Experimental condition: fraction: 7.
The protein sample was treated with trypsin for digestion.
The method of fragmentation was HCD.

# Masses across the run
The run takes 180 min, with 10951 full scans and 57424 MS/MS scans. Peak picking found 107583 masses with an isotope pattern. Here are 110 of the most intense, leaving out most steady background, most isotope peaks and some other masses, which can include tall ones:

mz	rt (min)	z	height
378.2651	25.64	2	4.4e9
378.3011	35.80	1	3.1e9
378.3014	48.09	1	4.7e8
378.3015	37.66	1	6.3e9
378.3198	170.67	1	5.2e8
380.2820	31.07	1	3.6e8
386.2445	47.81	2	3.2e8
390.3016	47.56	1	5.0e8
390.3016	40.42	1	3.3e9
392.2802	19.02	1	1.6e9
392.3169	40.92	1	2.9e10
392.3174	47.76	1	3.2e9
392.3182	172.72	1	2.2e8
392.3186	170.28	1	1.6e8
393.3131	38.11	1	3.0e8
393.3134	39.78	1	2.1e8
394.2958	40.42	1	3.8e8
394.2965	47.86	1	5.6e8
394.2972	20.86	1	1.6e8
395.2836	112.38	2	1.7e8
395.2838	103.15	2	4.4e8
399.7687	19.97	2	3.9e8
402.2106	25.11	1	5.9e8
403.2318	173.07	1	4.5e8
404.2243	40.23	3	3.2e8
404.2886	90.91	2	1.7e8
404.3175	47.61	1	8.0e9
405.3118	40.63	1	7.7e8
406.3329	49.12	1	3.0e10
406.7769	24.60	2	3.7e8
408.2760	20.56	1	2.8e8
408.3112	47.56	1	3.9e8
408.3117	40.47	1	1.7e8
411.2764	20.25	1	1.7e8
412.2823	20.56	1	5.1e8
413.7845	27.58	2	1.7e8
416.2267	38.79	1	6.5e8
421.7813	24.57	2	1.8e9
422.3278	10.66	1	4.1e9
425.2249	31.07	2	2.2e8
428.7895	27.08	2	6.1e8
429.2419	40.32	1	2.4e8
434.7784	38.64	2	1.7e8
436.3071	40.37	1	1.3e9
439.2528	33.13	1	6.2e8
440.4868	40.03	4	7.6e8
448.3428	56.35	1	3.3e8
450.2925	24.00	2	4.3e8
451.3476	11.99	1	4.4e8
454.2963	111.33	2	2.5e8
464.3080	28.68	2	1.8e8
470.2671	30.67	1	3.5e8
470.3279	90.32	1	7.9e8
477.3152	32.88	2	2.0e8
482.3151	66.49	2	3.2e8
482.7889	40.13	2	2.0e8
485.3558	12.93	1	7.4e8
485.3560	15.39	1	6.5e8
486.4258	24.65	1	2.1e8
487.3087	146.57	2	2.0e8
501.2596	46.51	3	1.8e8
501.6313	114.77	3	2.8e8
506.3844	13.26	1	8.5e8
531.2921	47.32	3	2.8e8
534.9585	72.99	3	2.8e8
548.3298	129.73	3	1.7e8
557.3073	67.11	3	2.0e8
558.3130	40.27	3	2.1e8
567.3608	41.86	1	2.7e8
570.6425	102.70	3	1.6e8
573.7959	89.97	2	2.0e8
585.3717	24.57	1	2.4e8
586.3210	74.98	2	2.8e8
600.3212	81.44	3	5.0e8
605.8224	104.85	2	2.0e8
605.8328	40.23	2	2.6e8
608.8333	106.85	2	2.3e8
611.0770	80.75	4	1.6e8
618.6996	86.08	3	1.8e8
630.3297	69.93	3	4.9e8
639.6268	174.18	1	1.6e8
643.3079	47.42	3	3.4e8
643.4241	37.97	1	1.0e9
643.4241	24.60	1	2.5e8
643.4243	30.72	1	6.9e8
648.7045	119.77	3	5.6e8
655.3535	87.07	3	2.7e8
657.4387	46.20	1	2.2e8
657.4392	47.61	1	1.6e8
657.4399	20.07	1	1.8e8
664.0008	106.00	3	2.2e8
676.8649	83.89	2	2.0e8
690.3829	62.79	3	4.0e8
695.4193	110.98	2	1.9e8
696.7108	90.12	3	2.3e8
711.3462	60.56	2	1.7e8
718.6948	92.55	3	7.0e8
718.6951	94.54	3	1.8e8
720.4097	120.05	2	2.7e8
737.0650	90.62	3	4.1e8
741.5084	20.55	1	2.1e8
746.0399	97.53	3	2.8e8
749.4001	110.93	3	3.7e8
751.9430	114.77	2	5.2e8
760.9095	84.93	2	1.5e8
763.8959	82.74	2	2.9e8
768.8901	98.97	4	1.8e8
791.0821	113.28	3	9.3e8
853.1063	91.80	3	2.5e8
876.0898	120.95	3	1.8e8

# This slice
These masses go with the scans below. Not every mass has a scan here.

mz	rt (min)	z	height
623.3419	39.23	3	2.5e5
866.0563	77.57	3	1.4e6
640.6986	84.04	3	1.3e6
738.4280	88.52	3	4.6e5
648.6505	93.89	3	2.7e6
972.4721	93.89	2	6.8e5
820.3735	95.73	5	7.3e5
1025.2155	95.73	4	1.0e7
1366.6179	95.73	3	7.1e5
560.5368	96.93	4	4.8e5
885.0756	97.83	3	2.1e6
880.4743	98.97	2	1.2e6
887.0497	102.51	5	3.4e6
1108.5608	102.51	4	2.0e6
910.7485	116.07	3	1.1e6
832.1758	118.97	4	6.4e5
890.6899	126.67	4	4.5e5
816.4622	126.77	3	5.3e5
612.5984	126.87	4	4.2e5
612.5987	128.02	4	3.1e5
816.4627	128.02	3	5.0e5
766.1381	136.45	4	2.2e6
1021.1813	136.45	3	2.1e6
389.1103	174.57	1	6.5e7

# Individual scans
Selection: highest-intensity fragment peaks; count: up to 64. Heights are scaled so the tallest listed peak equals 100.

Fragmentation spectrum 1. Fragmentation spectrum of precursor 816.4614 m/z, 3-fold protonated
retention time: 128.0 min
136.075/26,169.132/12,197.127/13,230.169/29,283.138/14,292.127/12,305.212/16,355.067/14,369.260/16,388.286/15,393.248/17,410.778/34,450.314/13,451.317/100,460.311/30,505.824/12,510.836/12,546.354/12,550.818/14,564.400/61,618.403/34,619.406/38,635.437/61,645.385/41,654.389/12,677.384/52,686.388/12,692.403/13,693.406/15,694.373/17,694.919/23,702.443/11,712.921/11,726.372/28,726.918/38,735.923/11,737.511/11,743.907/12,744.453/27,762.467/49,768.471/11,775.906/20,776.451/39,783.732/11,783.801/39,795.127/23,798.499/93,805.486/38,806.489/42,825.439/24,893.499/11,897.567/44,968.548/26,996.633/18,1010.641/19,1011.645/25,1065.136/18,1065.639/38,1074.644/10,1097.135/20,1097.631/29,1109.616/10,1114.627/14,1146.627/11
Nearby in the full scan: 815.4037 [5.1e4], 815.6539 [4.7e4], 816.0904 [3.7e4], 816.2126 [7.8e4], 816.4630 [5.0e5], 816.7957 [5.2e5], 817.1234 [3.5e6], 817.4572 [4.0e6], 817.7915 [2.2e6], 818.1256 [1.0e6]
Sequences that fit:
1. [TMTpro]-K[TMTpro]T[Phospho]VTAM[Oxidation]DVVYALK[TMTpro] (probable)
Fragment assignments: 136.075 -> immonium Y | 305.212 -> intact tag | 369.260 -> b1^2 | 410.778 -> b2-H3PO4^2 | 451.317 -> y1 | 460.311 -> b3-H3PO4^2 | 510.836 -> b4-H3PO4^2 | 546.354 -> b5-H3PO4^2 | 550.818 -> b4-H2O^2 | 564.400 -> y2 | 635.437 -> y3 | 677.384 -> b7-H3PO4^2 | 726.372 -> b7^2 | 726.918 -> b8-H3PO4^2 | 737.511 -> b1 | 775.906 -> b8^2 | 776.451 -> b9-H3PO4^2 | 783.801 -> prec-H3PO4^3 | 795.127 -> prec-CH4SO^3 | 798.499 -> y4 | 825.439 -> b9^2 | 893.499 -> b11-H3PO4^2 | 897.567 -> y5 | 996.633 -> y6

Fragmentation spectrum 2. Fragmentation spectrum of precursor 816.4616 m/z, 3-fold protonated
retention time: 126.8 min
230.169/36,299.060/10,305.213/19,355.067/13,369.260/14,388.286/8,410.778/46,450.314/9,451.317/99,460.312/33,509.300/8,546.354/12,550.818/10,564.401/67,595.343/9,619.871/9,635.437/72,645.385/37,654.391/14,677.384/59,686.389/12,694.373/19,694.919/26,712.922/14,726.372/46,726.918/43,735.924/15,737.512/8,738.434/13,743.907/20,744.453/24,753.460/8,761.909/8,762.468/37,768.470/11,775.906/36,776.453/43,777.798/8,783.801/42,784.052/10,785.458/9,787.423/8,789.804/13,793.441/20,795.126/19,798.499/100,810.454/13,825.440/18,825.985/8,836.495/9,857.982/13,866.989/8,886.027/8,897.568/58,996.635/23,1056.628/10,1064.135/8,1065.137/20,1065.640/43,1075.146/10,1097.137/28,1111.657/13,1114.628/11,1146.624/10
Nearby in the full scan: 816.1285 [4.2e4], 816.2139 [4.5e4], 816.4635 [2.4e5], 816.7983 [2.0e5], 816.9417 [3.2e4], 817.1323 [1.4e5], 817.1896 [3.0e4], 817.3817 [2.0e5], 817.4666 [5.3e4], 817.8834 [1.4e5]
The same precursor as scan 1. The peaks in common include scan 1's b8^2, b9^2, y1, y2, y3, y4, y5 and y6.
Sequences that fit:
1. [TMTpro]-K[TMTpro]T[Phospho]VTAM[Oxidation]DVVYALK[TMTpro] (secure)
Fragment assignments: 305.213 -> intact tag | 369.260 -> b1^2 | 410.778 -> b2-H3PO4^2 | 451.317 -> y1 | 460.312 -> b3-H3PO4^2 | 509.300 -> b3^2 | 546.354 -> b5-H3PO4^2 | 550.818 -> b4-H2O^2 | 564.401 -> y2 | 595.343 -> b5^2 | 619.871 -> b6-H3PO4^2 | 635.437 -> y3 | 677.384 -> b7-H3PO4^2 | 726.372 -> b7^2 | 726.918 -> b8-H3PO4^2 | 737.512 -> b1 | 775.906 -> b8^2 | 776.453 -> b9-H3PO4^2 | 783.801 -> prec-H3PO4^3 | 795.126 -> prec-CH4SO^3 | 798.499 -> y4 | 810.454 -> prec-H2O^3 | 825.440 -> b9^2 | 857.982 -> b10-H3PO4^2 | 897.568 -> y5 | 996.635 -> y6 | 1111.657 -> y7

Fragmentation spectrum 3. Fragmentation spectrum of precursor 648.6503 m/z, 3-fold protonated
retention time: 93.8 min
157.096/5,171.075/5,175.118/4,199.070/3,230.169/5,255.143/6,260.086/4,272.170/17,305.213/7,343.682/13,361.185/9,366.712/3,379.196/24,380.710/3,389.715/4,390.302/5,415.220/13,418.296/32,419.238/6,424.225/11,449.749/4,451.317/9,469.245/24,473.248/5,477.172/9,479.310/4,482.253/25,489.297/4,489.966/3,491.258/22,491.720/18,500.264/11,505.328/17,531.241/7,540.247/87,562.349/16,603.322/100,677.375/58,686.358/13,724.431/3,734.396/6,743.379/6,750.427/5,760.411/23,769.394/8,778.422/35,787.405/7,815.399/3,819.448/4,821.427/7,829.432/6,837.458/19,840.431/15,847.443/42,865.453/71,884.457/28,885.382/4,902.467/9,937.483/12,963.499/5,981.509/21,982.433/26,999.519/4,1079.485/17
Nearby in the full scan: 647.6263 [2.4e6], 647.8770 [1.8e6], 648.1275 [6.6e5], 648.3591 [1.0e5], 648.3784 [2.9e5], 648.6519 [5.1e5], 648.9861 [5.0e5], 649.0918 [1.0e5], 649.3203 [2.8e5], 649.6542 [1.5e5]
Sequences that fit:
1. [TMTpro]-LSGDTSPPTT[Phospho]PSFPR (secure)
Fragment assignments: 175.118 -> y1 | 255.143 -> y2-NH3 | 260.086 -> int(SGD) | 272.170 -> y2 | 305.213 -> intact tag | 343.682 -> y6-H3PO4^2 | 390.302 -> a1 | 418.296 -> b1 | 419.238 -> y3 | 477.172 -> int(PPTT[Phospho]) | 491.258 -> y9-H3PO4^2 | 491.720 -> y8^2 | 505.328 -> b2 | 531.241 -> y9-H2O^2 | 540.247 -> y9^2 | 562.349 -> b3 | 603.322 -> y5 | 677.375 -> b4 | 686.358 -> y6-H3PO4 | 750.427 -> a5 | 760.411 -> b5-H2O | 778.422 -> b5 | 787.405 -> y7-H3PO4 | 837.458 -> a6 | 847.443 -> b6-H2O | 865.453 -> b6 | 884.457 -> y8-H3PO4 | 885.382 -> y7 | 981.509 -> y9-H3PO4 | 982.433 -> y8 | 1079.485 -> y9

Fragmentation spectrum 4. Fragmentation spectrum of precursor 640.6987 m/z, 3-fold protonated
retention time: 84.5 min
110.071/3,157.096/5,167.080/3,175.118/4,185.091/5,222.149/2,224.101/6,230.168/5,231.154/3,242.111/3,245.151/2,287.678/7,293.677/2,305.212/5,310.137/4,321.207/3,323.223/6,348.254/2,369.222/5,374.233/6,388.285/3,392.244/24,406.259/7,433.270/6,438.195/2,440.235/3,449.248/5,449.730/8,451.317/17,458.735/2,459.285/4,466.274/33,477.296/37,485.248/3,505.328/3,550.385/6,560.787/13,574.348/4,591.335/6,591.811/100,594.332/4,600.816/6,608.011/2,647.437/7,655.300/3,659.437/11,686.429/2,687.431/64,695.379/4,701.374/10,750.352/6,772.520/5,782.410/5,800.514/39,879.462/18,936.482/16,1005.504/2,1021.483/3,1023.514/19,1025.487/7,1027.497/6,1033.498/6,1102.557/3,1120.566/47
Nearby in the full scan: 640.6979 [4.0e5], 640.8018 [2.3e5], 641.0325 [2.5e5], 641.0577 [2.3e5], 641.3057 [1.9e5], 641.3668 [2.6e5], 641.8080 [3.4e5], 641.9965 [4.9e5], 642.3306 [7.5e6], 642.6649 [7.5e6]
Sequences that fit:
1. [TMTpro]-TAPILPSGPSTQPPPR (secure)
Fragment assignments: 157.096 -> int(PS-CO) | 167.080 -> int(PS-H2O) | 175.118 -> y1 | 185.091 -> int(PS) | 224.101 -> int(PSG-H2O) | 242.111 -> int(PSG) | 305.212 -> intact tag | 369.222 -> y3 | 406.259 -> b1 | 440.235 -> y8^2 | 449.248 -> y4-NH3 | 459.285 -> b2-H2O | 466.274 -> y4 | 477.296 -> b2 | 560.787 -> y11^2 | 574.348 -> b3 | 594.332 -> y5 | 659.437 -> a4 | 687.431 -> b4 | 695.379 -> y6 | 772.520 -> a5 | 782.410 -> y7 | 800.514 -> b5 | 879.462 -> y8 | 936.482 -> y9 | 1005.504 -> y10-H2O | 1023.514 -> y10 | 1102.557 -> y11-H2O | 1120.566 -> y11

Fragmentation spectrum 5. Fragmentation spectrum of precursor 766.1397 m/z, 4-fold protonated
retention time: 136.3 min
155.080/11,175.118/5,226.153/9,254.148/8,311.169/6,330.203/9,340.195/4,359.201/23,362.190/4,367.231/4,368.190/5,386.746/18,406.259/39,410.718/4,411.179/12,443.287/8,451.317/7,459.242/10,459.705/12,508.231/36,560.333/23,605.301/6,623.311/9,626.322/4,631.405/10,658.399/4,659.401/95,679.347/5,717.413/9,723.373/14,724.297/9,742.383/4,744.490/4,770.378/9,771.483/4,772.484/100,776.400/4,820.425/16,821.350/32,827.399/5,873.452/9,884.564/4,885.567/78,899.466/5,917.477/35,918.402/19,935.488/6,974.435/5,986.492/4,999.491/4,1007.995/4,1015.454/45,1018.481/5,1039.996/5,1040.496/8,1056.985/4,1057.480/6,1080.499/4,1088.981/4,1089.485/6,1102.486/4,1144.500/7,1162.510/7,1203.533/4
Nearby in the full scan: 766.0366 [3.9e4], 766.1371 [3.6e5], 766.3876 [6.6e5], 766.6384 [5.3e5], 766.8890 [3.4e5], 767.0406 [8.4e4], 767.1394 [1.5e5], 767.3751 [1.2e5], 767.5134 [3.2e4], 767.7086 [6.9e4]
Sequences that fit:
1. [TMTpro]-TPGVLLPGVGGPSAFGM[Oxidation]TSPPPPTS[Phospho]PSR (favoured)
2. [TMTpro]-TPGVLLPGVGGPSAFGM[Oxidation]TSPPPPT[Phospho]SPSR (outside chance)
These differ only in where the modification sits.
Fragment assignments, taking the likeliest candidate: 155.080 -> int(PG) | 175.118 -> y1 | 254.148 -> int(PGV) | 311.169 -> int(PGVG) | 359.201 -> y3 | 362.190 -> y7-H3PO4^2 | 367.231 -> int(PGVL) | 368.190 -> int(PGVGG) | 406.259 -> b1 | 410.718 -> y8-H3PO4^2 | 411.179 -> y7^2 | 459.242 -> y9-H3PO4^2 | 459.705 -> y8^2 | 508.231 -> y9^2 | 560.333 -> b3 | 626.322 -> y6-H3PO4 | 631.405 -> a4 | 659.401 -> b4 | 723.373 -> y7-H3PO4 | 724.297 -> y6 | 744.490 -> a5 | 772.484 -> b5 | 820.425 -> y8-H3PO4 | 821.350 -> y7 | 885.567 -> b6 | 917.477 -> y9-H3PO4 | 918.402 -> y8 | 1015.454 -> y9 | 1039.996 -> y22-H3PO4^2 | 1040.496 -> y22-H3PO4^2 iso1 | 1056.985 -> y22-CH4SO^2 | 1057.480 -> y22-CH4SO^2 iso1 | 1088.981 -> y22^2 | 1089.485 -> y22^2 iso1 | 1102.486 -> y10 | 1203.533 -> y11

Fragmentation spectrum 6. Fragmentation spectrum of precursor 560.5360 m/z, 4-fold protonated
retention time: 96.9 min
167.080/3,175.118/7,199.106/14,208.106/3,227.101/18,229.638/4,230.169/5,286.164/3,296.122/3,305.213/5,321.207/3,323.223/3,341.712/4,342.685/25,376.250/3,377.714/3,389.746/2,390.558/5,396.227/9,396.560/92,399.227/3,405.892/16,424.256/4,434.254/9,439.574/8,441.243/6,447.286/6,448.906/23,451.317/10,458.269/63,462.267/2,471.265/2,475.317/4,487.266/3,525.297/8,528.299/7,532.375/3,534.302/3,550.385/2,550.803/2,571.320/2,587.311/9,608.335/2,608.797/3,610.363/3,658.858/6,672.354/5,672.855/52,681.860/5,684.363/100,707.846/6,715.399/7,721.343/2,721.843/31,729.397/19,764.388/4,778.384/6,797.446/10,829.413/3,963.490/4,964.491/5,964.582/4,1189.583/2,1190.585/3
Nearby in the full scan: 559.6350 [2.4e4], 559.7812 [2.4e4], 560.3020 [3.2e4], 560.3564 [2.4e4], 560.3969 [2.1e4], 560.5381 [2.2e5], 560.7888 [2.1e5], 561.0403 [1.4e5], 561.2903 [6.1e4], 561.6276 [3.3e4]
Sequences that fit: none found

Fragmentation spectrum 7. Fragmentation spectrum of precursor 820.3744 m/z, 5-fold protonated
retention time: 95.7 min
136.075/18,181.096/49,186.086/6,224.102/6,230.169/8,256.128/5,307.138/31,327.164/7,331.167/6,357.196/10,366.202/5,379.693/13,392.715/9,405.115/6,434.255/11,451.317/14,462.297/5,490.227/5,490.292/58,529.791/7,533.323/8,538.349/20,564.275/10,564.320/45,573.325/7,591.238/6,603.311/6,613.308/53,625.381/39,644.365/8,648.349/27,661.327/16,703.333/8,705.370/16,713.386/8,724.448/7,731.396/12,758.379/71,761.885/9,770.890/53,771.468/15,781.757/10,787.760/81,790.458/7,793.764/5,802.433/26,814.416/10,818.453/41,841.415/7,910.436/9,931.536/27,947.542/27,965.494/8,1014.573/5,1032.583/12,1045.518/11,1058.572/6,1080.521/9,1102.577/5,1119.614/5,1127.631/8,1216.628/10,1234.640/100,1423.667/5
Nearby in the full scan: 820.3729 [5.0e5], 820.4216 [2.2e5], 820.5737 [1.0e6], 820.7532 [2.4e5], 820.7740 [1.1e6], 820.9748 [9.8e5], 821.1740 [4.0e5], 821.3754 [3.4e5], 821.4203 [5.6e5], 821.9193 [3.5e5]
Sequences that fit:
1. [TMTpro]-GQPGSAYDGTGQPSAAYLSM[Oxidation]SQGAVANANST[Phospho]PPPYER (favoured)
2. [TMTpro]-GQPGSAYDGTGQPSAAYLSM[Oxidation]SQGAVANANS[Phospho]TPPPYER (outside chance)
3. [TMTpro]-GQPGSAYDGTGQPSAAY[Phospho]LSM[Oxidation]SQGAVANANSTPPPYER (outside chance)
These differ only in where the modification sits.
Fragment assignments, taking the likeliest candidate: 136.075 -> immonium Y | 256.128 -> int(PSA) | 327.164 -> int(PSAA) | 331.167 -> y5^2 | 379.693 -> y6^2 | 462.297 -> a2 | 490.227 -> int(PSAAY) | 490.292 -> b2 | 564.275 -> y4 | 591.238 -> int(PGSAYD) | 603.311 -> int(PSAAYL) | 644.365 -> b4 | 661.327 -> y5 | 713.386 -> b5-H2O | 731.396 -> b5 | 758.379 -> y6 | 802.433 -> b6 | 841.415 -> y7-H3PO4 | 965.494 -> b7 | 1080.521 -> b8 | 1423.667 -> b12

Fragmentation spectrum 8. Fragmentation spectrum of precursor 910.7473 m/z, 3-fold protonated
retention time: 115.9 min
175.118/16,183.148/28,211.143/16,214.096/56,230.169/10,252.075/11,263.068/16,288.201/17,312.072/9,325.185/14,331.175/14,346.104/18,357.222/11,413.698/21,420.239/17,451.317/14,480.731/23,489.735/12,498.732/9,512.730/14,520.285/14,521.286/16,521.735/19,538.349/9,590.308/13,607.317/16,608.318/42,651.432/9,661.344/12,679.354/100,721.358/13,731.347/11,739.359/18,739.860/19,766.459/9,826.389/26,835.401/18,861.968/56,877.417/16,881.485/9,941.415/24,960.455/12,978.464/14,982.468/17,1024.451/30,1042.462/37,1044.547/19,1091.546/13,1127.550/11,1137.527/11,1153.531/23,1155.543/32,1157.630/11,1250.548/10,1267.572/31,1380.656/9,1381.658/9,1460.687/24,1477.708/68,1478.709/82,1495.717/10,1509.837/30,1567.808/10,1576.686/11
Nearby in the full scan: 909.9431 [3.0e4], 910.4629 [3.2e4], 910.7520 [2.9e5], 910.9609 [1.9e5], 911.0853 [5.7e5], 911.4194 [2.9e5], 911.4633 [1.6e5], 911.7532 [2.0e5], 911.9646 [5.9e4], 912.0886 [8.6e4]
Sequences that fit:
1. [TMTpro]-DTSAM[Oxidation]DTLPLNGNFNNSYS[Phospho]LR (secure)
Fragment assignments: 175.118 -> y1 | 183.148 -> int(LP-CO) | 211.143 -> int(LP) | 263.068 -> int(M[Oxidation]D) | 288.201 -> y2 | 325.185 -> int(PLN) | 357.222 -> y3-H3PO4 | 420.239 -> b1 | 520.285 -> y4-H3PO4 | 521.286 -> b2 | 590.308 -> b3-H2O | 607.317 -> y5-H3PO4 | 608.318 -> b3 | 661.344 -> b4-H2O | 679.354 -> b4 | 721.358 -> y6-H3PO4 | 739.359 -> y13-H3PO4^2 | 739.860 -> y13-H3PO4^2 iso1 | 826.389 -> b5 | 835.401 -> y7-H3PO4 | 877.417 -> b6-CH4SO | 941.415 -> b6 | 978.464 -> b7-CH4SO | 982.468 -> y8-H3PO4 | 1024.451 -> b7-H2O | 1042.462 -> b7 | 1091.546 -> b8-CH4SO | 1127.550 -> a8 | 1137.527 -> b8-H2O | 1153.531 -> y10-H3PO4 | 1155.543 -> b8 | 1267.572 -> y11-H3PO4 | 1380.656 -> y12-H3PO4 | 1381.658 -> y12-H3PO4 iso1 | 1477.708 -> y13-H3PO4 | 1478.709 -> y13-H3PO4 iso1

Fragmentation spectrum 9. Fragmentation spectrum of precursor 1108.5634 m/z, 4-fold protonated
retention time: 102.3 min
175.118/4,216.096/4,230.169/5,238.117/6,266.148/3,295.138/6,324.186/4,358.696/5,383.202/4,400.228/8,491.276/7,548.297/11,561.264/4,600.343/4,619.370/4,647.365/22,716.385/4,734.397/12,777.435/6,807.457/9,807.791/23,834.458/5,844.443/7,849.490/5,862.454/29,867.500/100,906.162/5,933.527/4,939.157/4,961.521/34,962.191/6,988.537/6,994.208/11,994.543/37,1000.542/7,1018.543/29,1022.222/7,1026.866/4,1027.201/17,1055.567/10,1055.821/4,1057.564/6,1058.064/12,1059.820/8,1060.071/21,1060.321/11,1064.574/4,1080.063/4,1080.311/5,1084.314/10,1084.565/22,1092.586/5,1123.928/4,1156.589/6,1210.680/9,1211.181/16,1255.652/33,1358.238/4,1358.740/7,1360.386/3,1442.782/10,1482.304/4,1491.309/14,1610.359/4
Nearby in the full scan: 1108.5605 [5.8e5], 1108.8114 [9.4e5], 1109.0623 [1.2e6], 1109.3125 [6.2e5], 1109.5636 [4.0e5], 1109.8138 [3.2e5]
Sequences that fit:
1. [TMTpro]-GEGVSQVGPGT[Phospho]PPAPES[Phospho]PRK[TMTpro]PISGVQGNDPGISLPQR (favoured)
Fragment assignments: 175.118 -> y1 | 216.096 -> int(SQ) | 266.148 -> int(PPA) | 383.202 -> y3-NH3 | 400.228 -> y3 | 491.276 -> b2 | 548.297 -> b3 | 600.343 -> y5 | 619.370 -> a4 | 647.365 -> b4 | 716.385 -> b5-H2O | 734.397 -> b5 | 807.457 -> y20^3 | 807.791 -> y20^3 iso1 | 834.458 -> a6 | 844.443 -> b6-H2O | 849.490 -> y8-H2O | 862.454 -> b6 | 867.500 -> y8 | 933.527 -> a7 | 961.521 -> b7 | 1018.543 -> b8 | 1026.866 -> y26^3 | 1210.680 -> y20^2 | 1211.181 -> y20^2 iso1 | 1255.652 -> b11-H3PO4 | 1358.238 -> y23-H3PO4^2 | 1358.740 -> y23-H3PO4^2 iso1

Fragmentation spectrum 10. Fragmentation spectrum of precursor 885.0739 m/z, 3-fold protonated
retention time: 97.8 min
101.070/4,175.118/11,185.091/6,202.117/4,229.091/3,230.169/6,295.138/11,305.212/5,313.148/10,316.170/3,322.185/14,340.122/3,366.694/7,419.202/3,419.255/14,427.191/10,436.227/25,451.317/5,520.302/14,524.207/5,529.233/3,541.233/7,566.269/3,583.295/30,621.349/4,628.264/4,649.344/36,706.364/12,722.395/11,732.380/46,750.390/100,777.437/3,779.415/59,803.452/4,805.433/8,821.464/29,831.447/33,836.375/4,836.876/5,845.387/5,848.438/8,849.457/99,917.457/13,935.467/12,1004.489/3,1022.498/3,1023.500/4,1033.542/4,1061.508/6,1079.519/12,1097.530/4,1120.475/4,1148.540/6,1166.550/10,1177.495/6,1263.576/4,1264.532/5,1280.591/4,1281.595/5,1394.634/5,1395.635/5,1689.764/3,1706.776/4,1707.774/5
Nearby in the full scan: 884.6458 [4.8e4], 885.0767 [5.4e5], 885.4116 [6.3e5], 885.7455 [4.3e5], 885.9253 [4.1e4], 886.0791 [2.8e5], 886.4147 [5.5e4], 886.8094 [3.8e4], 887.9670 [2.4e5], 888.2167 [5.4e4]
Sequences that fit:
1. [TMTpro]-NTETVPSQNNSGSSS[Phospho]PVFNFR (probable)
Fragment assignments: 101.070 -> immonium Q | 175.118 -> y1 | 185.091 -> int(PS) | 229.091 -> int(NN) | 295.138 -> int(PSQ-H2O) | 305.212 -> intact tag | 313.148 -> int(PSQ) | 322.185 -> y2 | 419.202 -> y3-NH3 | 419.255 -> b1 | 427.191 -> int(PSQN) | 436.227 -> y3 | 520.302 -> b2 | 541.233 -> int(PSQNN) | 566.269 -> y4-NH3 | 583.295 -> y4 | 621.349 -> a3 | 628.264 -> int(PSQNNS) | 649.344 -> b3 | 722.395 -> a4 | 732.380 -> b4-H2O | 750.390 -> b4 | 779.415 -> y6 | 821.464 -> a5 | 831.447 -> b5-H2O | 848.438 -> y7-H3PO4 | 849.457 -> b5 | 935.467 -> y8-H3PO4 | 1022.498 -> y9-H3PO4 | 1023.500 -> y9-H3PO4 iso1 | 1033.542 -> b7 | 1079.519 -> y10-H3PO4 | 1120.475 -> y9 | 1166.550 -> y11-H3PO4 | 1177.495 -> y10 | 1264.532 -> y11 | 1280.591 -> y12-H3PO4 | 1281.595 -> y12-H3PO4 iso1 | 1394.634 -> y13-H3PO4 | 1395.635 -> y13-H3PO4 iso1 | 1706.776 -> y16-H3PO4 | 1707.774 -> y16-H3PO4 iso1

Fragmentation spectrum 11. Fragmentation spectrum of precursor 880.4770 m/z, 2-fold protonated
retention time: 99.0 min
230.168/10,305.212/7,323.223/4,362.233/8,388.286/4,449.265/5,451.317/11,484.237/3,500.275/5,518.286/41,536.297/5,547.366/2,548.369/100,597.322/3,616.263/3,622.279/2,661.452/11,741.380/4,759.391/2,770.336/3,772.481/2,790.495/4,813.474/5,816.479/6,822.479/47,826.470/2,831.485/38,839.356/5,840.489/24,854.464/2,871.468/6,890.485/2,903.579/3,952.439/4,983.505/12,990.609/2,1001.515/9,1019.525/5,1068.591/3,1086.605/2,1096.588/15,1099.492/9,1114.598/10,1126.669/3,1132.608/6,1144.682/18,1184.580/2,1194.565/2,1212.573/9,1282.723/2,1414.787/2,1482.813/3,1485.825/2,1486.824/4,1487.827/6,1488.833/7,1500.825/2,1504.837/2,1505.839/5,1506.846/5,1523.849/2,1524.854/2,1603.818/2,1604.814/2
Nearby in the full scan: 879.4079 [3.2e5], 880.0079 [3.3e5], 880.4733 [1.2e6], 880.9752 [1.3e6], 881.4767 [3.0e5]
Sequences that fit:
1. [TMTpro]-GSS[Phospho]PGSLEIPK[TMTpro] (secure)
Fragment assignments: 305.212 -> intact tag | 362.233 -> b1 | 449.265 -> b2 | 451.317 -> y1 | 484.237 -> int(PGSLE) | 518.286 -> b3-H3PO4 | 548.369 -> y2 | 597.322 -> int(PGSLEI) | 616.263 -> b3 | 661.452 -> y3 | 759.391 -> b6-H3PO4 | 770.336 -> b5 | 772.481 -> y4-H2O | 790.495 -> y4 | 831.485 -> prec-H3PO4^2 | 839.356 -> b6-H2O | 871.468 -> prec-H2O^2 | 903.579 -> y5 | 952.439 -> b7-H2O | 990.609 -> y6 | 1001.515 -> b8-H3PO4 | 1099.492 -> b8 | 1114.598 -> b9-H3PO4 | 1126.669 -> y8-H2O | 1144.682 -> y8 | 1184.580 -> a9 | 1194.565 -> b9-H2O | 1212.573 -> b9

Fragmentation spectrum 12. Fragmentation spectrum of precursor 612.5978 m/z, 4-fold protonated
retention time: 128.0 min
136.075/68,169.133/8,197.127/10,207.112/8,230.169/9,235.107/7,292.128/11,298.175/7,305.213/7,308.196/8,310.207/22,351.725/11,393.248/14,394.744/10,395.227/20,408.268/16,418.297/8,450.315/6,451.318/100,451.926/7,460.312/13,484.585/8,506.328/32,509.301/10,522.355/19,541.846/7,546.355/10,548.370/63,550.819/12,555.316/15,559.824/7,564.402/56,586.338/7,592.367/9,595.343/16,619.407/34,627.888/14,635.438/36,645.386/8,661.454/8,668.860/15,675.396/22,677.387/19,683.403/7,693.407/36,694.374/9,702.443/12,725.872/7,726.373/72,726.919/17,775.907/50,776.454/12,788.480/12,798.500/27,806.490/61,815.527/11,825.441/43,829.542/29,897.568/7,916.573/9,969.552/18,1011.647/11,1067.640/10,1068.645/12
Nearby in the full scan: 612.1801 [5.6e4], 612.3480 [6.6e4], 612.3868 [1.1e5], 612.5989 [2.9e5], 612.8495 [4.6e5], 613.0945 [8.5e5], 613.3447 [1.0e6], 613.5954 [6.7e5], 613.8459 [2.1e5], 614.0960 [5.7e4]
Same neutral mass as scan 1, in a different charge state and at about the same time. The peaks in common include that scan's b7^2, b8^2, b9^2, y1, y2, y3, y4 and y5.
Sequences that fit:
1. [TMTpro]-K[TMTpro]T[Phospho]VTAM[Oxidation]DVVYALK[TMTpro] (probable)
Fragment assignments: 136.075 -> immonium Y | 207.112 -> int(YA-CO) | 235.107 -> int(YA) | 305.213 -> intact tag | 451.318 -> y1 | 460.312 -> b3-H3PO4^2 | 509.301 -> b3^2 | 546.355 -> b5-H3PO4^2 | 550.819 -> b4-H2O^2 | 559.824 -> b4^2 | 564.402 -> y2 | 586.338 -> b5-H2O^2 | 595.343 -> b5^2 | 635.438 -> y3 | 668.860 -> b6^2 | 677.387 -> b7-H3PO4^2 | 726.373 -> b7^2 | 726.919 -> b8-H3PO4^2 | 775.907 -> b8^2 | 776.454 -> b9-H3PO4^2 | 798.500 -> y4 | 825.441 -> b9^2 | 897.568 -> y5

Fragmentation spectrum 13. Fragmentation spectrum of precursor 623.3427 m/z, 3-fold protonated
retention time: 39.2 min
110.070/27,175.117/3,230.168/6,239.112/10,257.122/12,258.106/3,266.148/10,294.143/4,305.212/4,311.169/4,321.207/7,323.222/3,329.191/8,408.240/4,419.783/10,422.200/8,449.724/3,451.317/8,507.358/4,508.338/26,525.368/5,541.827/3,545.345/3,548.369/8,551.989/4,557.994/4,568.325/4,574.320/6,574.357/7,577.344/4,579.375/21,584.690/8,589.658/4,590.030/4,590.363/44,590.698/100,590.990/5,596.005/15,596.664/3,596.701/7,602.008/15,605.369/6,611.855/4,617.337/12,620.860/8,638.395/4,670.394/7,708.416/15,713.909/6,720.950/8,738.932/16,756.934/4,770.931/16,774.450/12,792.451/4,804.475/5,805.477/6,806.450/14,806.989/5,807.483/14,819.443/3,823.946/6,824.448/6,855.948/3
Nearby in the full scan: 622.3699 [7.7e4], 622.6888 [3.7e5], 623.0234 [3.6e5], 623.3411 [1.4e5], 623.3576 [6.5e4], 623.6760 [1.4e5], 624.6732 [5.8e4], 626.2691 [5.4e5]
Sequences that fit:
1. [TMTpro]-TK[TMTpro]PM[Oxidation]ASVSNAHT (secure)
Fragment assignments: 110.070 -> immonium H | 239.112 -> y2-H2O | 257.122 -> y2 | 305.212 -> intact tag | 419.783 -> b2^2 | 541.827 -> b4^2 | 577.344 -> b5^2 | 602.008 -> prec-CH4SO^3 | 611.855 -> b6-H2O^2 | 617.337 -> prec-H2O^3 | 620.860 -> b6^2 | 670.394 -> b7^2 | 713.909 -> b8^2 | 770.931 -> b9^2 | 806.450 -> b10^2

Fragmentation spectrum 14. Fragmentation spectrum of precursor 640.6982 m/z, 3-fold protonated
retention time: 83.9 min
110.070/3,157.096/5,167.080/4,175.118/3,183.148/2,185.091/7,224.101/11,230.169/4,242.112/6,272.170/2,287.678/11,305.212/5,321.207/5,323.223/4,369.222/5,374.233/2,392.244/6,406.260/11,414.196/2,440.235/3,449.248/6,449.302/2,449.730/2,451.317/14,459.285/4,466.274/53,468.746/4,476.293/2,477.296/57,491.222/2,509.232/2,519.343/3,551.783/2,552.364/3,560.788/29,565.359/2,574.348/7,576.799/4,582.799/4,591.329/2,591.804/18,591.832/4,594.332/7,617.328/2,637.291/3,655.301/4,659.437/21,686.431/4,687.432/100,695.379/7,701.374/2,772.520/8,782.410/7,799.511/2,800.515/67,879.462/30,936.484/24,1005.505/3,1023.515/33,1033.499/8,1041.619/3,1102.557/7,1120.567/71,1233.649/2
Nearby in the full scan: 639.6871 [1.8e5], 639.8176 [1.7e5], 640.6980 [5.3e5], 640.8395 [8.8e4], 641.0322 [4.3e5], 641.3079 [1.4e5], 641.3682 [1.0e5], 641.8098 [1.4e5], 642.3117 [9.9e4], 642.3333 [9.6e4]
Same precursor as scan 4. Shared peaks include scan 4's y6, y7, y8, y8^2, y9, y10, y11 and y11^2.
Sequences that fit:
1. [TMTpro]-TAPILPSGPSTQPPPR (secure)
Fragment assignments: 157.096 -> int(PS-CO) | 167.080 -> int(PS-H2O) | 175.118 -> y1 | 185.091 -> int(PS) | 224.101 -> int(PSG-H2O) | 242.112 -> int(PSG) | 272.170 -> y2 | 305.212 -> intact tag | 369.222 -> y3 | 406.260 -> b1 | 414.196 -> int(PSTQ) | 440.235 -> y8^2 | 449.248 -> y4-NH3 | 449.302 -> a2 | 459.285 -> b2-H2O | 466.274 -> y4 | 468.746 -> y9^2 | 477.296 -> b2 | 551.783 -> y11-H2O^2 | 560.788 -> y11^2 | 574.348 -> b3 | 594.332 -> y5 | 617.328 -> y12^2 | 659.437 -> a4 | 687.432 -> b4 | 695.379 -> y6 | 772.520 -> a5 | 782.410 -> y7 | 800.515 -> b5 | 879.462 -> y8 | 936.484 -> y9 | 1005.505 -> y10-H2O | 1023.515 -> y10 | 1041.619 -> b8 | 1102.557 -> y11-H2O | 1120.567 -> y11 | 1233.649 -> y12

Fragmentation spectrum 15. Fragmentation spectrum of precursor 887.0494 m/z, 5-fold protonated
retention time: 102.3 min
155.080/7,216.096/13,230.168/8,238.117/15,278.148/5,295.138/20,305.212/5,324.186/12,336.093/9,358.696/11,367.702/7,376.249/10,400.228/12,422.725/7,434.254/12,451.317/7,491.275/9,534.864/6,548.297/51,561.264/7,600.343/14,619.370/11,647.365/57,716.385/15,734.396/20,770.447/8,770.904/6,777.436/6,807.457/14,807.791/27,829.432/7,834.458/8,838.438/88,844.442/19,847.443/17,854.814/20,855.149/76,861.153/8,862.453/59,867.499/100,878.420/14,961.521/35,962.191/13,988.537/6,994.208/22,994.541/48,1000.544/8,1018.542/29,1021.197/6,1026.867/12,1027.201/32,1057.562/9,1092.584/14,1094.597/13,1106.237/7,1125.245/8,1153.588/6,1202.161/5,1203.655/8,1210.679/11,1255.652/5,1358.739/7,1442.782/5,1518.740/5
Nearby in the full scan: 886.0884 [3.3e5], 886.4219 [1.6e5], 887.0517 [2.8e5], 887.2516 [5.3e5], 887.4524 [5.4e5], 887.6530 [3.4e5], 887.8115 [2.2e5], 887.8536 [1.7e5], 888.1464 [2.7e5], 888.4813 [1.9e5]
Sequences that fit:
1. [TMTpro]-GEGVSQVGPGT[Phospho]PPAPES[Phospho]PRK[TMTpro]PISGVQGNDPGISLPQR (favoured)
2. [TMTpro]-GEGVSQVGPGT[Phospho]PPAPESPRK[TMTpro]PIS[Phospho]GVQGNDPGISLPQR (outside chance)
These differ only in where the modification sits.
Fragment assignments, taking the likeliest candidate: 155.080 -> int(GP) | 216.096 -> int(SQ) | 305.212 -> intact tag | 336.093 -> int(PGT[Phospho]) | 400.228 -> y3 | 434.254 -> y8^2 | 491.275 -> b2 | 548.297 -> b3 | 600.343 -> y5 | 619.370 -> a4 | 647.365 -> b4 | 716.385 -> b5-H2O | 734.396 -> b5 | 770.447 -> y7 | 807.457 -> y20^3 | 807.791 -> y20^3 iso1 | 834.458 -> a6 | 844.442 -> b6-H2O | 862.453 -> b6 | 867.499 -> y8 | 961.521 -> b7 | 1018.542 -> b8 | 1026.867 -> y26^3 | 1027.201 -> y26^3 iso1 | 1153.588 -> y11 | 1202.161 -> y20-NH3^2 | 1210.679 -> y20^2 | 1255.652 -> b11-H3PO4

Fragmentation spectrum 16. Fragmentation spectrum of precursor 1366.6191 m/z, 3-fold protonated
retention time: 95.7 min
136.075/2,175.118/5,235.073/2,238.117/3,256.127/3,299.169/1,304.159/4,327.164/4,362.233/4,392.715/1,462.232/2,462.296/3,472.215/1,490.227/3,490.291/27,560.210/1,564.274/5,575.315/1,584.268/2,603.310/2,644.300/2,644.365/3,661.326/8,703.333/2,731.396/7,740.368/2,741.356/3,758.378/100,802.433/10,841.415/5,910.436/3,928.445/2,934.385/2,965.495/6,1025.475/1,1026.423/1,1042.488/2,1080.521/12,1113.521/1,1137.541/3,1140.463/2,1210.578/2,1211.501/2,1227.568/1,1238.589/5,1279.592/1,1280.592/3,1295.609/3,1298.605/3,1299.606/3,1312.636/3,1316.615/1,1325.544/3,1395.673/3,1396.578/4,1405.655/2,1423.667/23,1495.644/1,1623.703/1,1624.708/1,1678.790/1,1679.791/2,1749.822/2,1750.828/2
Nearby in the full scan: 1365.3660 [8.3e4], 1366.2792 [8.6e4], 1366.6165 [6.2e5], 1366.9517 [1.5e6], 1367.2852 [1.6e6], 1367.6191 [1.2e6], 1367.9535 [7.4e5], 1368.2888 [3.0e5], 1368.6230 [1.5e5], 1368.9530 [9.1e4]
Sequences that fit:
1. [TMTpro]-GQPGSAYDGTGQPSAAYLSM[Oxidation]SQGAVANANST[Phospho]PPPYER (probable)
2. [TMTpro]-GQPGSAYDGTGQPSAAYLSM[Oxidation]SQGAVANANS[Phospho]TPPPYER (outside chance)
These differ only in where the modification sits.
Fragment assignments, taking the likeliest candidate: 136.075 -> immonium Y | 175.118 -> y1 | 235.073 -> int(SM[Oxidation]) | 238.117 -> int(PSA-H2O) | 256.127 -> int(PSA) | 299.169 -> int(GAVA) | 304.159 -> y2 | 327.164 -> int(PSAA) | 362.233 -> b1 | 462.296 -> a2 | 490.227 -> int(PSAAY) | 490.291 -> b2 | 564.274 -> y4 | 584.268 -> int(PPPYE) | 603.310 -> int(PSAAYL) | 644.300 -> y5-NH3 | 644.365 -> b4 | 661.326 -> y5 | 731.396 -> b5 | 740.368 -> y6-H2O | 741.356 -> y6-NH3 | 758.378 -> y6 | 802.433 -> b6 | 841.415 -> y7-H3PO4 | 928.445 -> y8-H3PO4 | 965.495 -> b7 | 1026.423 -> y8 | 1042.488 -> y9-H3PO4 | 1080.521 -> b8 | 1113.521 -> y10-H3PO4 | 1137.541 -> b9 | 1140.463 -> y9 | 1211.501 -> y10 | 1227.568 -> y11-H3PO4 | 1238.589 -> b10 | 1295.609 -> b11 | 1298.605 -> y12-H3PO4 | 1299.606 -> y12-H3PO4 iso1 | 1325.544 -> y11 | 1395.673 -> a12 | 1396.578 -> y12 | 1405.655 -> b12-H2O | 1423.667 -> b12 | 1495.644 -> y13 | 1623.703 -> y15 | 1624.708 -> y15 iso1 | 1678.790 -> b15 | 1679.791 -> b15 iso1 | 1749.822 -> b16 | 1750.828 -> b16 iso1

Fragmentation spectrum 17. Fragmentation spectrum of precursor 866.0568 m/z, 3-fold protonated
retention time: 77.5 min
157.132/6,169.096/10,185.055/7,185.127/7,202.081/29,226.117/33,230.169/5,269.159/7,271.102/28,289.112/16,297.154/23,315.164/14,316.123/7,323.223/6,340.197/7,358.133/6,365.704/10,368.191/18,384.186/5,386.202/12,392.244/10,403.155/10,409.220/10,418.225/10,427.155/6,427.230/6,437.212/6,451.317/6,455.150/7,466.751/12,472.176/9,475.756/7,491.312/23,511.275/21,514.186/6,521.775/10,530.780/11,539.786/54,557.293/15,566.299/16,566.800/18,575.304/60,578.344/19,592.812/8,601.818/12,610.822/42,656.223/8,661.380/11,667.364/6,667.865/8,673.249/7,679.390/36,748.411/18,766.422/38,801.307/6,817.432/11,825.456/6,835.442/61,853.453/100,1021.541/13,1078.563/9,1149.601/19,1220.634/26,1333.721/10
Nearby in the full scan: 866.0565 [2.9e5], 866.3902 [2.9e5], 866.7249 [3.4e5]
Sequences that fit:
1. [TMTpro]-SVSTSSPAGAAIASTSGASNNSSS[Phospho]N (probable)
2. [TMTpro]-SVSTSSPAGAAIASTSGASNNSS[Phospho]SN (outside chance)
These differ only in where the modification sits.
Fragment assignments, taking the likeliest candidate: 157.132 -> int(AI-CO) | 169.096 -> int(PA) | 185.127 -> int(AI) | 202.081 -> y2-H3PO4 | 226.117 -> int(PAG) | 289.112 -> y3-H3PO4 | 297.154 -> int(PAGA) | 316.123 -> int(SNN) | 368.191 -> int(PAGAA) | 392.244 -> b1 | 403.155 -> int(SNNS) | 491.312 -> b2 | 578.344 -> b3 | 661.380 -> b4-H2O | 679.390 -> b4 | 748.411 -> b5-H2O | 766.422 -> b5 | 825.456 -> a6 | 835.442 -> b6-H2O | 853.453 -> b6 | 1021.541 -> b8 | 1078.563 -> b9 | 1149.601 -> b10 | 1220.634 -> b11 | 1333.721 -> b12

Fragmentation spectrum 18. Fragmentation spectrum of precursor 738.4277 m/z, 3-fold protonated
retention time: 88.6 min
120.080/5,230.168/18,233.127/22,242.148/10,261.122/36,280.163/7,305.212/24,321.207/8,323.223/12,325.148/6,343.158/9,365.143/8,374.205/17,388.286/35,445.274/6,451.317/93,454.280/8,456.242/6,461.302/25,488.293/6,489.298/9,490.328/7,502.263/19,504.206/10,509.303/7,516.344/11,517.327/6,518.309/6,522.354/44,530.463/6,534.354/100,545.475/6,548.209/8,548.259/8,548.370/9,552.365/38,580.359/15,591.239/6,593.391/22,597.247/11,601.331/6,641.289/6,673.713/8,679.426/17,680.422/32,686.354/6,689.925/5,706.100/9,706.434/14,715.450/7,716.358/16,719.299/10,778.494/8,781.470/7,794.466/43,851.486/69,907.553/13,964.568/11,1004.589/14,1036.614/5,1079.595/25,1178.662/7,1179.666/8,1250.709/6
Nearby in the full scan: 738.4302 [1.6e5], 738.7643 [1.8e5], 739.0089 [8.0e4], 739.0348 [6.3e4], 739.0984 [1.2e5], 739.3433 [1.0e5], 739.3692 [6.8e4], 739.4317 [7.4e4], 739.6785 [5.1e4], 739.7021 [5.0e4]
Sequences that fit:
1. TK[TMTpro]PYIQVDIGGGQTK[TMTpro] (secure)
Fragment assignments: 233.127 -> int(PY-CO) | 242.148 -> int(IQ) | 261.122 -> int(PY) | 305.212 -> intact tag | 343.158 -> int(QVD) | 374.205 -> int(PYI) | 445.274 -> b5-H2O^2 | 451.317 -> y1 | 454.280 -> b5^2 | 456.242 -> int(IQVD) | 502.263 -> int(PYIQ) | 509.303 -> b6-H2O^2 | 516.344 -> b2-H2O | 517.327 -> b2-NH3 | 518.309 -> b6^2 | 534.354 -> b2 | 552.365 -> y2 | 601.331 -> int(PYIQV) | 680.422 -> y3 | 716.358 -> int(PYIQVD) | 794.466 -> b4 | 851.486 -> y6 | 907.553 -> b5 | 964.568 -> y7 | 1079.595 -> y8 | 1178.662 -> y9 | 1179.666 -> y9 iso1

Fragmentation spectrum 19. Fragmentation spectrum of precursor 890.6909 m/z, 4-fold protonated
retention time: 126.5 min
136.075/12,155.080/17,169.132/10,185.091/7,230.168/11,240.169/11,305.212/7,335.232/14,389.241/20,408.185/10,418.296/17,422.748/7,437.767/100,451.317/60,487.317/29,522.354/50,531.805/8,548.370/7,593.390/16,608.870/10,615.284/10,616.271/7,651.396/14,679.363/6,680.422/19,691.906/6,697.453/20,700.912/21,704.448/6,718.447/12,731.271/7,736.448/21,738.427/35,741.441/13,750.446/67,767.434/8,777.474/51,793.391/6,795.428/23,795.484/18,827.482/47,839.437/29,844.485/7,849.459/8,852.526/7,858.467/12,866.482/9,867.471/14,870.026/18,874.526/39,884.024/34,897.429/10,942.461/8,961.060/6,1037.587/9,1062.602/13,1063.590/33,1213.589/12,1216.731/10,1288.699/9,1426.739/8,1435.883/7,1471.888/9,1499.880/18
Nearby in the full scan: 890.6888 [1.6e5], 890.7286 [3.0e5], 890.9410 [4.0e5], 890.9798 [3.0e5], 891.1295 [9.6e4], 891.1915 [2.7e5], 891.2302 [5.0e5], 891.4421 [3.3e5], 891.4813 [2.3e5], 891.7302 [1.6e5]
Sequences that fit:
1. [TMTpro]-LS[Phospho]PIM[Oxidation]TEQDDLGDGDVHSLVYPPSAAK[TMTpro] (probable)
Fragment assignments: 136.075 -> immonium Y | 185.091 -> int(PS) | 305.212 -> intact tag | 389.241 -> y5^2 | 418.296 -> b1 | 437.767 -> y6^2 | 451.317 -> y1 | 487.317 -> b2-H3PO4 | 522.354 -> y2 | 593.390 -> y3 | 680.422 -> y4 | 697.453 -> b4-H3PO4 | 767.434 -> a4 | 777.474 -> y5 | 795.428 -> b4 | 844.485 -> b5-H3PO4 | 874.526 -> y6 | 942.461 -> b5 | 1037.587 -> y7

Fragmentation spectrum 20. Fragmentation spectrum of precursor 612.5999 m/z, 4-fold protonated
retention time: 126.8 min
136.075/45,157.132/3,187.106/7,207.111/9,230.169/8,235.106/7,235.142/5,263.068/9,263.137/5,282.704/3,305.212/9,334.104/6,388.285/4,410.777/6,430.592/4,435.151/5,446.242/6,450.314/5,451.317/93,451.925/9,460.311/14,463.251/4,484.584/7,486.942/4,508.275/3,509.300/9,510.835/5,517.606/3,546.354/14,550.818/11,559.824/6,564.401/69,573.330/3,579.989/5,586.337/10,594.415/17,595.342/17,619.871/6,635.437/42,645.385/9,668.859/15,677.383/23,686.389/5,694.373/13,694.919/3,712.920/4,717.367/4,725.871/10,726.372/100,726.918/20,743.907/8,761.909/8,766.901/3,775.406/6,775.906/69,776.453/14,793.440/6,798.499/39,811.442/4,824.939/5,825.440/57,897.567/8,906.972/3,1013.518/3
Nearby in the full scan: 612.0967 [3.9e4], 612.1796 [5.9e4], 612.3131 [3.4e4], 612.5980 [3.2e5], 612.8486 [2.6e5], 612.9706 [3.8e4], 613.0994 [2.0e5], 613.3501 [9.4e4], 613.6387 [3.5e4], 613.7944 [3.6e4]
The same neutral mass as scan 2, in a different charge state and at about the same time. The peaks in common include scan 2's b7^2, b8^2, b9^2, y1, y2, y3, y4 and y5.
Sequences that fit:
1. [TMTpro]-K[TMTpro]T[Phospho]VTAM[Oxidation]DVVYALK[TMTpro] (secure)
Fragment assignments: 136.075 -> immonium Y | 207.111 -> int(YA-CO) | 235.106 -> int(YA) | 235.142 -> int(VY-CO) | 263.068 -> int(M[Oxidation]D) | 263.137 -> int(VY) | 282.704 -> y2^2 | 305.212 -> intact tag | 334.104 -> int(AM[Oxidation]D) | 410.777 -> b2-H3PO4^2 | 435.151 -> int(TAM[Oxidation]D) | 451.317 -> y1 | 460.311 -> b3-H3PO4^2 | 509.300 -> b3^2 | 510.835 -> b4-H3PO4^2 | 546.354 -> b5-H3PO4^2 | 550.818 -> b4-H2O^2 | 559.824 -> b4^2 | 564.401 -> y2 | 586.337 -> b5-H2O^2 | 595.342 -> b5^2 | 619.871 -> b6-H3PO4^2 | 635.437 -> y3 | 668.859 -> b6^2 | 677.383 -> b7-H3PO4^2 | 717.367 -> b7-H2O^2 | 726.372 -> b7^2 | 726.918 -> b8-H3PO4^2 | 766.901 -> b8-H2O^2 | 775.906 -> b8^2 | 776.453 -> b9-H3PO4^2 | 798.499 -> y4 | 825.440 -> b9^2 | 897.567 -> y5 | 906.972 -> b10^2

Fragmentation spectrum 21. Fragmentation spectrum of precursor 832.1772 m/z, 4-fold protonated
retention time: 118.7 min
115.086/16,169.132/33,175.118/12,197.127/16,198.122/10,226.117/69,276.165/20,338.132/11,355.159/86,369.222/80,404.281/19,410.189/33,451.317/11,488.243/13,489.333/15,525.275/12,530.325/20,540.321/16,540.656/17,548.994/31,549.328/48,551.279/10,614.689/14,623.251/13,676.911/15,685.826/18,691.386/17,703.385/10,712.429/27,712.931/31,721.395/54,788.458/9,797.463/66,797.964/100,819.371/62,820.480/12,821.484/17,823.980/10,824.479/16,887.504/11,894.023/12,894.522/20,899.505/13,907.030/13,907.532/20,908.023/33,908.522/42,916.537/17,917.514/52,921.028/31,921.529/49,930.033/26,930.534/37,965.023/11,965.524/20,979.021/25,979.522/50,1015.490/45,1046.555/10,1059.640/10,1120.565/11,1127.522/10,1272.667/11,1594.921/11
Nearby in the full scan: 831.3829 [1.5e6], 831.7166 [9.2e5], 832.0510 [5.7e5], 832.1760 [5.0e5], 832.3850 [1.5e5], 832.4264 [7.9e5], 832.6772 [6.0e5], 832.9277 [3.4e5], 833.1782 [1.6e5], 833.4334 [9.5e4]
Sequences that fit:
1. [TMTpro]-VEASIVRPPVATS[Phospho]PPAPQEPVPVSS[Phospho]PPR (favoured)
2. [TMTpro]-VEASIVRPPVATS[Phospho]PPAPQEPVPVS[Phospho]SPPR (outside chance)
3. [TMTpro]-VEASIVRPPVAT[Phospho]SPPAPQEPVPVSS[Phospho]PPR (outside chance)
These differ only in where the modification sits.
Fragment assignments, taking the likeliest candidate: 175.118 -> y1 | 355.159 -> int(PQE) | 369.222 -> y3 | 404.281 -> b1 | 410.189 -> y7^2 | 525.275 -> y5-H3PO4 | 530.325 -> b7^2 | 551.279 -> int(PQEPV) | 623.251 -> y5 | 676.911 -> b10^2 | 691.386 -> b4 | 712.429 -> b11^2 | 712.931 -> b11^2 iso1 | 721.395 -> y7-H3PO4 | 797.463 -> b13-H3PO4^2 | 797.964 -> b13-H3PO4^2 iso1 | 819.371 -> y7 | 894.522 -> b15-H3PO4^2 | 917.514 -> y9-H3PO4 | 930.033 -> b16-H3PO4^2 | 930.534 -> b16-H3PO4^2 iso1 | 979.021 -> b16^2 | 979.522 -> b16^2 iso1 | 1015.490 -> y9 | 1046.555 -> y10-H3PO4 | 1059.640 -> b7

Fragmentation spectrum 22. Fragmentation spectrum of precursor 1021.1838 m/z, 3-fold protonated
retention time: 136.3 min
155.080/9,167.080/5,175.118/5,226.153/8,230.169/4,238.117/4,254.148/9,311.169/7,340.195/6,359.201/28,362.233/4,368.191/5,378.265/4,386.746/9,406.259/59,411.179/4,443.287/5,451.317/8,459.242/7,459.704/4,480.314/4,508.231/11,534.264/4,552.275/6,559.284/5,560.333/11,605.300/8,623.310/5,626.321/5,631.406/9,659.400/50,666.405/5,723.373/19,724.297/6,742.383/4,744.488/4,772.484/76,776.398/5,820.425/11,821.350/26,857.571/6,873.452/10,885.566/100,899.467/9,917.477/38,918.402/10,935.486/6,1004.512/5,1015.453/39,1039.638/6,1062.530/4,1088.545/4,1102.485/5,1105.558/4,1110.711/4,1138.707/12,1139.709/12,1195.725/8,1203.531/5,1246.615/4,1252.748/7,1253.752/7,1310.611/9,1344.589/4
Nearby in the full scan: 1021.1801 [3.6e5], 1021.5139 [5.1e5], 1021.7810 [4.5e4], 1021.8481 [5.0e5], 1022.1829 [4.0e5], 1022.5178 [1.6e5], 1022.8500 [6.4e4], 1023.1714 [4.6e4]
Sequences that fit:
1. [TMTpro]-TPGVLLPGVGGPSAFGM[Oxidation]TSPPPPTS[Phospho]PSR (probable)
2. [TMTpro]-TPGVLLPGVGGPSAFGM[Oxidation]TSPPPPT[Phospho]SPSR (outside chance)
These differ only in where the modification sits.
Fragment assignments, taking the likeliest candidate: 155.080 -> int(PG) | 175.118 -> y1 | 254.148 -> int(PGV) | 311.169 -> int(PGVG) | 359.201 -> y3 | 368.191 -> int(PGVGG) | 378.265 -> a1 | 406.259 -> b1 | 411.179 -> y7^2 | 459.242 -> y9-H3PO4^2 | 459.704 -> y8^2 | 480.314 -> int(PGVLL) | 508.231 -> y9^2 | 560.333 -> b3 | 626.321 -> y6-H3PO4 | 631.406 -> a4 | 659.400 -> b4 | 723.373 -> y7-H3PO4 | 724.297 -> y6 | 744.488 -> a5 | 772.484 -> b5 | 820.425 -> y8-H3PO4 | 821.350 -> y7 | 857.571 -> a6 | 885.566 -> b6 | 917.477 -> y9-H3PO4 | 918.402 -> y8 | 1004.512 -> y10-H3PO4 | 1015.453 -> y9 | 1039.638 -> b8 | 1102.485 -> y10 | 1105.558 -> y11-H3PO4 | 1110.711 -> a9 | 1138.707 -> b9 | 1139.709 -> b9 iso1 | 1195.725 -> b10 | 1203.531 -> y11 | 1252.748 -> b11 | 1253.752 -> b11 iso1

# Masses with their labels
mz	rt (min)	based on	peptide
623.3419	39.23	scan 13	[TMTpro]-TK[TMTpro]PM[Oxidation]ASVSNAHT
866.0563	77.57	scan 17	[TMTpro]-SVSTSSPAGAAIASTSGASNNSSS[Phospho]N (site uncertain)
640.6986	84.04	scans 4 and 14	[TMTpro]-TAPILPSGPSTQPPPR
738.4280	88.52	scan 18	TK[TMTpro]PYIQVDIGGGQTK[TMTpro]
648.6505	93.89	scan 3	[TMTpro]-LSGDTSPPTT[Phospho]PSFPR
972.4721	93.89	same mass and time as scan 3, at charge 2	[TMTpro]-LSGDTSPPTT[Phospho]PSFPR
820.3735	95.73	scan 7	[TMTpro]-GQPGSAYDGTGQPSAAYLSM[Oxidation]SQGAVANANST[Phospho]PPPYER (site uncertain)
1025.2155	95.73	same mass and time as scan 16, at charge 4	[TMTpro]-GQPGSAYDGTGQPSAAYLSM[Oxidation]SQGAVANANST[Phospho]PPPYER (site uncertain)
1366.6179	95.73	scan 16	[TMTpro]-GQPGSAYDGTGQPSAAYLSM[Oxidation]SQGAVANANST[Phospho]PPPYER (site uncertain)
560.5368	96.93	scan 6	unknown
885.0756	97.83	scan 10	[TMTpro]-NTETVPSQNNSGSSS[Phospho]PVFNFR
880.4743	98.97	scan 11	[TMTpro]-GSS[Phospho]PGSLEIPK[TMTpro]
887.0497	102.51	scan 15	[TMTpro]-GEGVSQVGPGT[Phospho]PPAPES[Phospho]PRK[TMTpro]PISGVQGNDPGISLPQR (uncertain)
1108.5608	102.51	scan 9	[TMTpro]-GEGVSQVGPGT[Phospho]PPAPES[Phospho]PRK[TMTpro]PISGVQGNDPGISLPQR (uncertain)
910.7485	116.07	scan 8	[TMTpro]-DTSAM[Oxidation]DTLPLNGNFNNSYS[Phospho]LR
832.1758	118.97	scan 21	[TMTpro]-VEASIVRPPVATS[Phospho]PPAPQEPVPVSS[Phospho]PPR (site uncertain)
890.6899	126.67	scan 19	[TMTpro]-LS[Phospho]PIM[Oxidation]TEQDDLGDGDVHSLVYPPSAAK[TMTpro]
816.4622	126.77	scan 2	[TMTpro]-K[TMTpro]T[Phospho]VTAM[Oxidation]DVVYALK[TMTpro]
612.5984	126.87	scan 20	[TMTpro]-K[TMTpro]T[Phospho]VTAM[Oxidation]DVVYALK[TMTpro]
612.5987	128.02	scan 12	[TMTpro]-K[TMTpro]T[Phospho]VTAM[Oxidation]DVVYALK[TMTpro]
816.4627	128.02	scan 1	[TMTpro]-K[TMTpro]T[Phospho]VTAM[Oxidation]DVVYALK[TMTpro]
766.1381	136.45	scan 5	[TMTpro]-TPGVLLPGVGGPSAFGM[Oxidation]TSPPPPTS[Phospho]PSR (site uncertain)
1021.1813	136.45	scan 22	[TMTpro]-TPGVLLPGVGGPSAFGM[Oxidation]TSPPPPTS[Phospho]PSR (site uncertain)
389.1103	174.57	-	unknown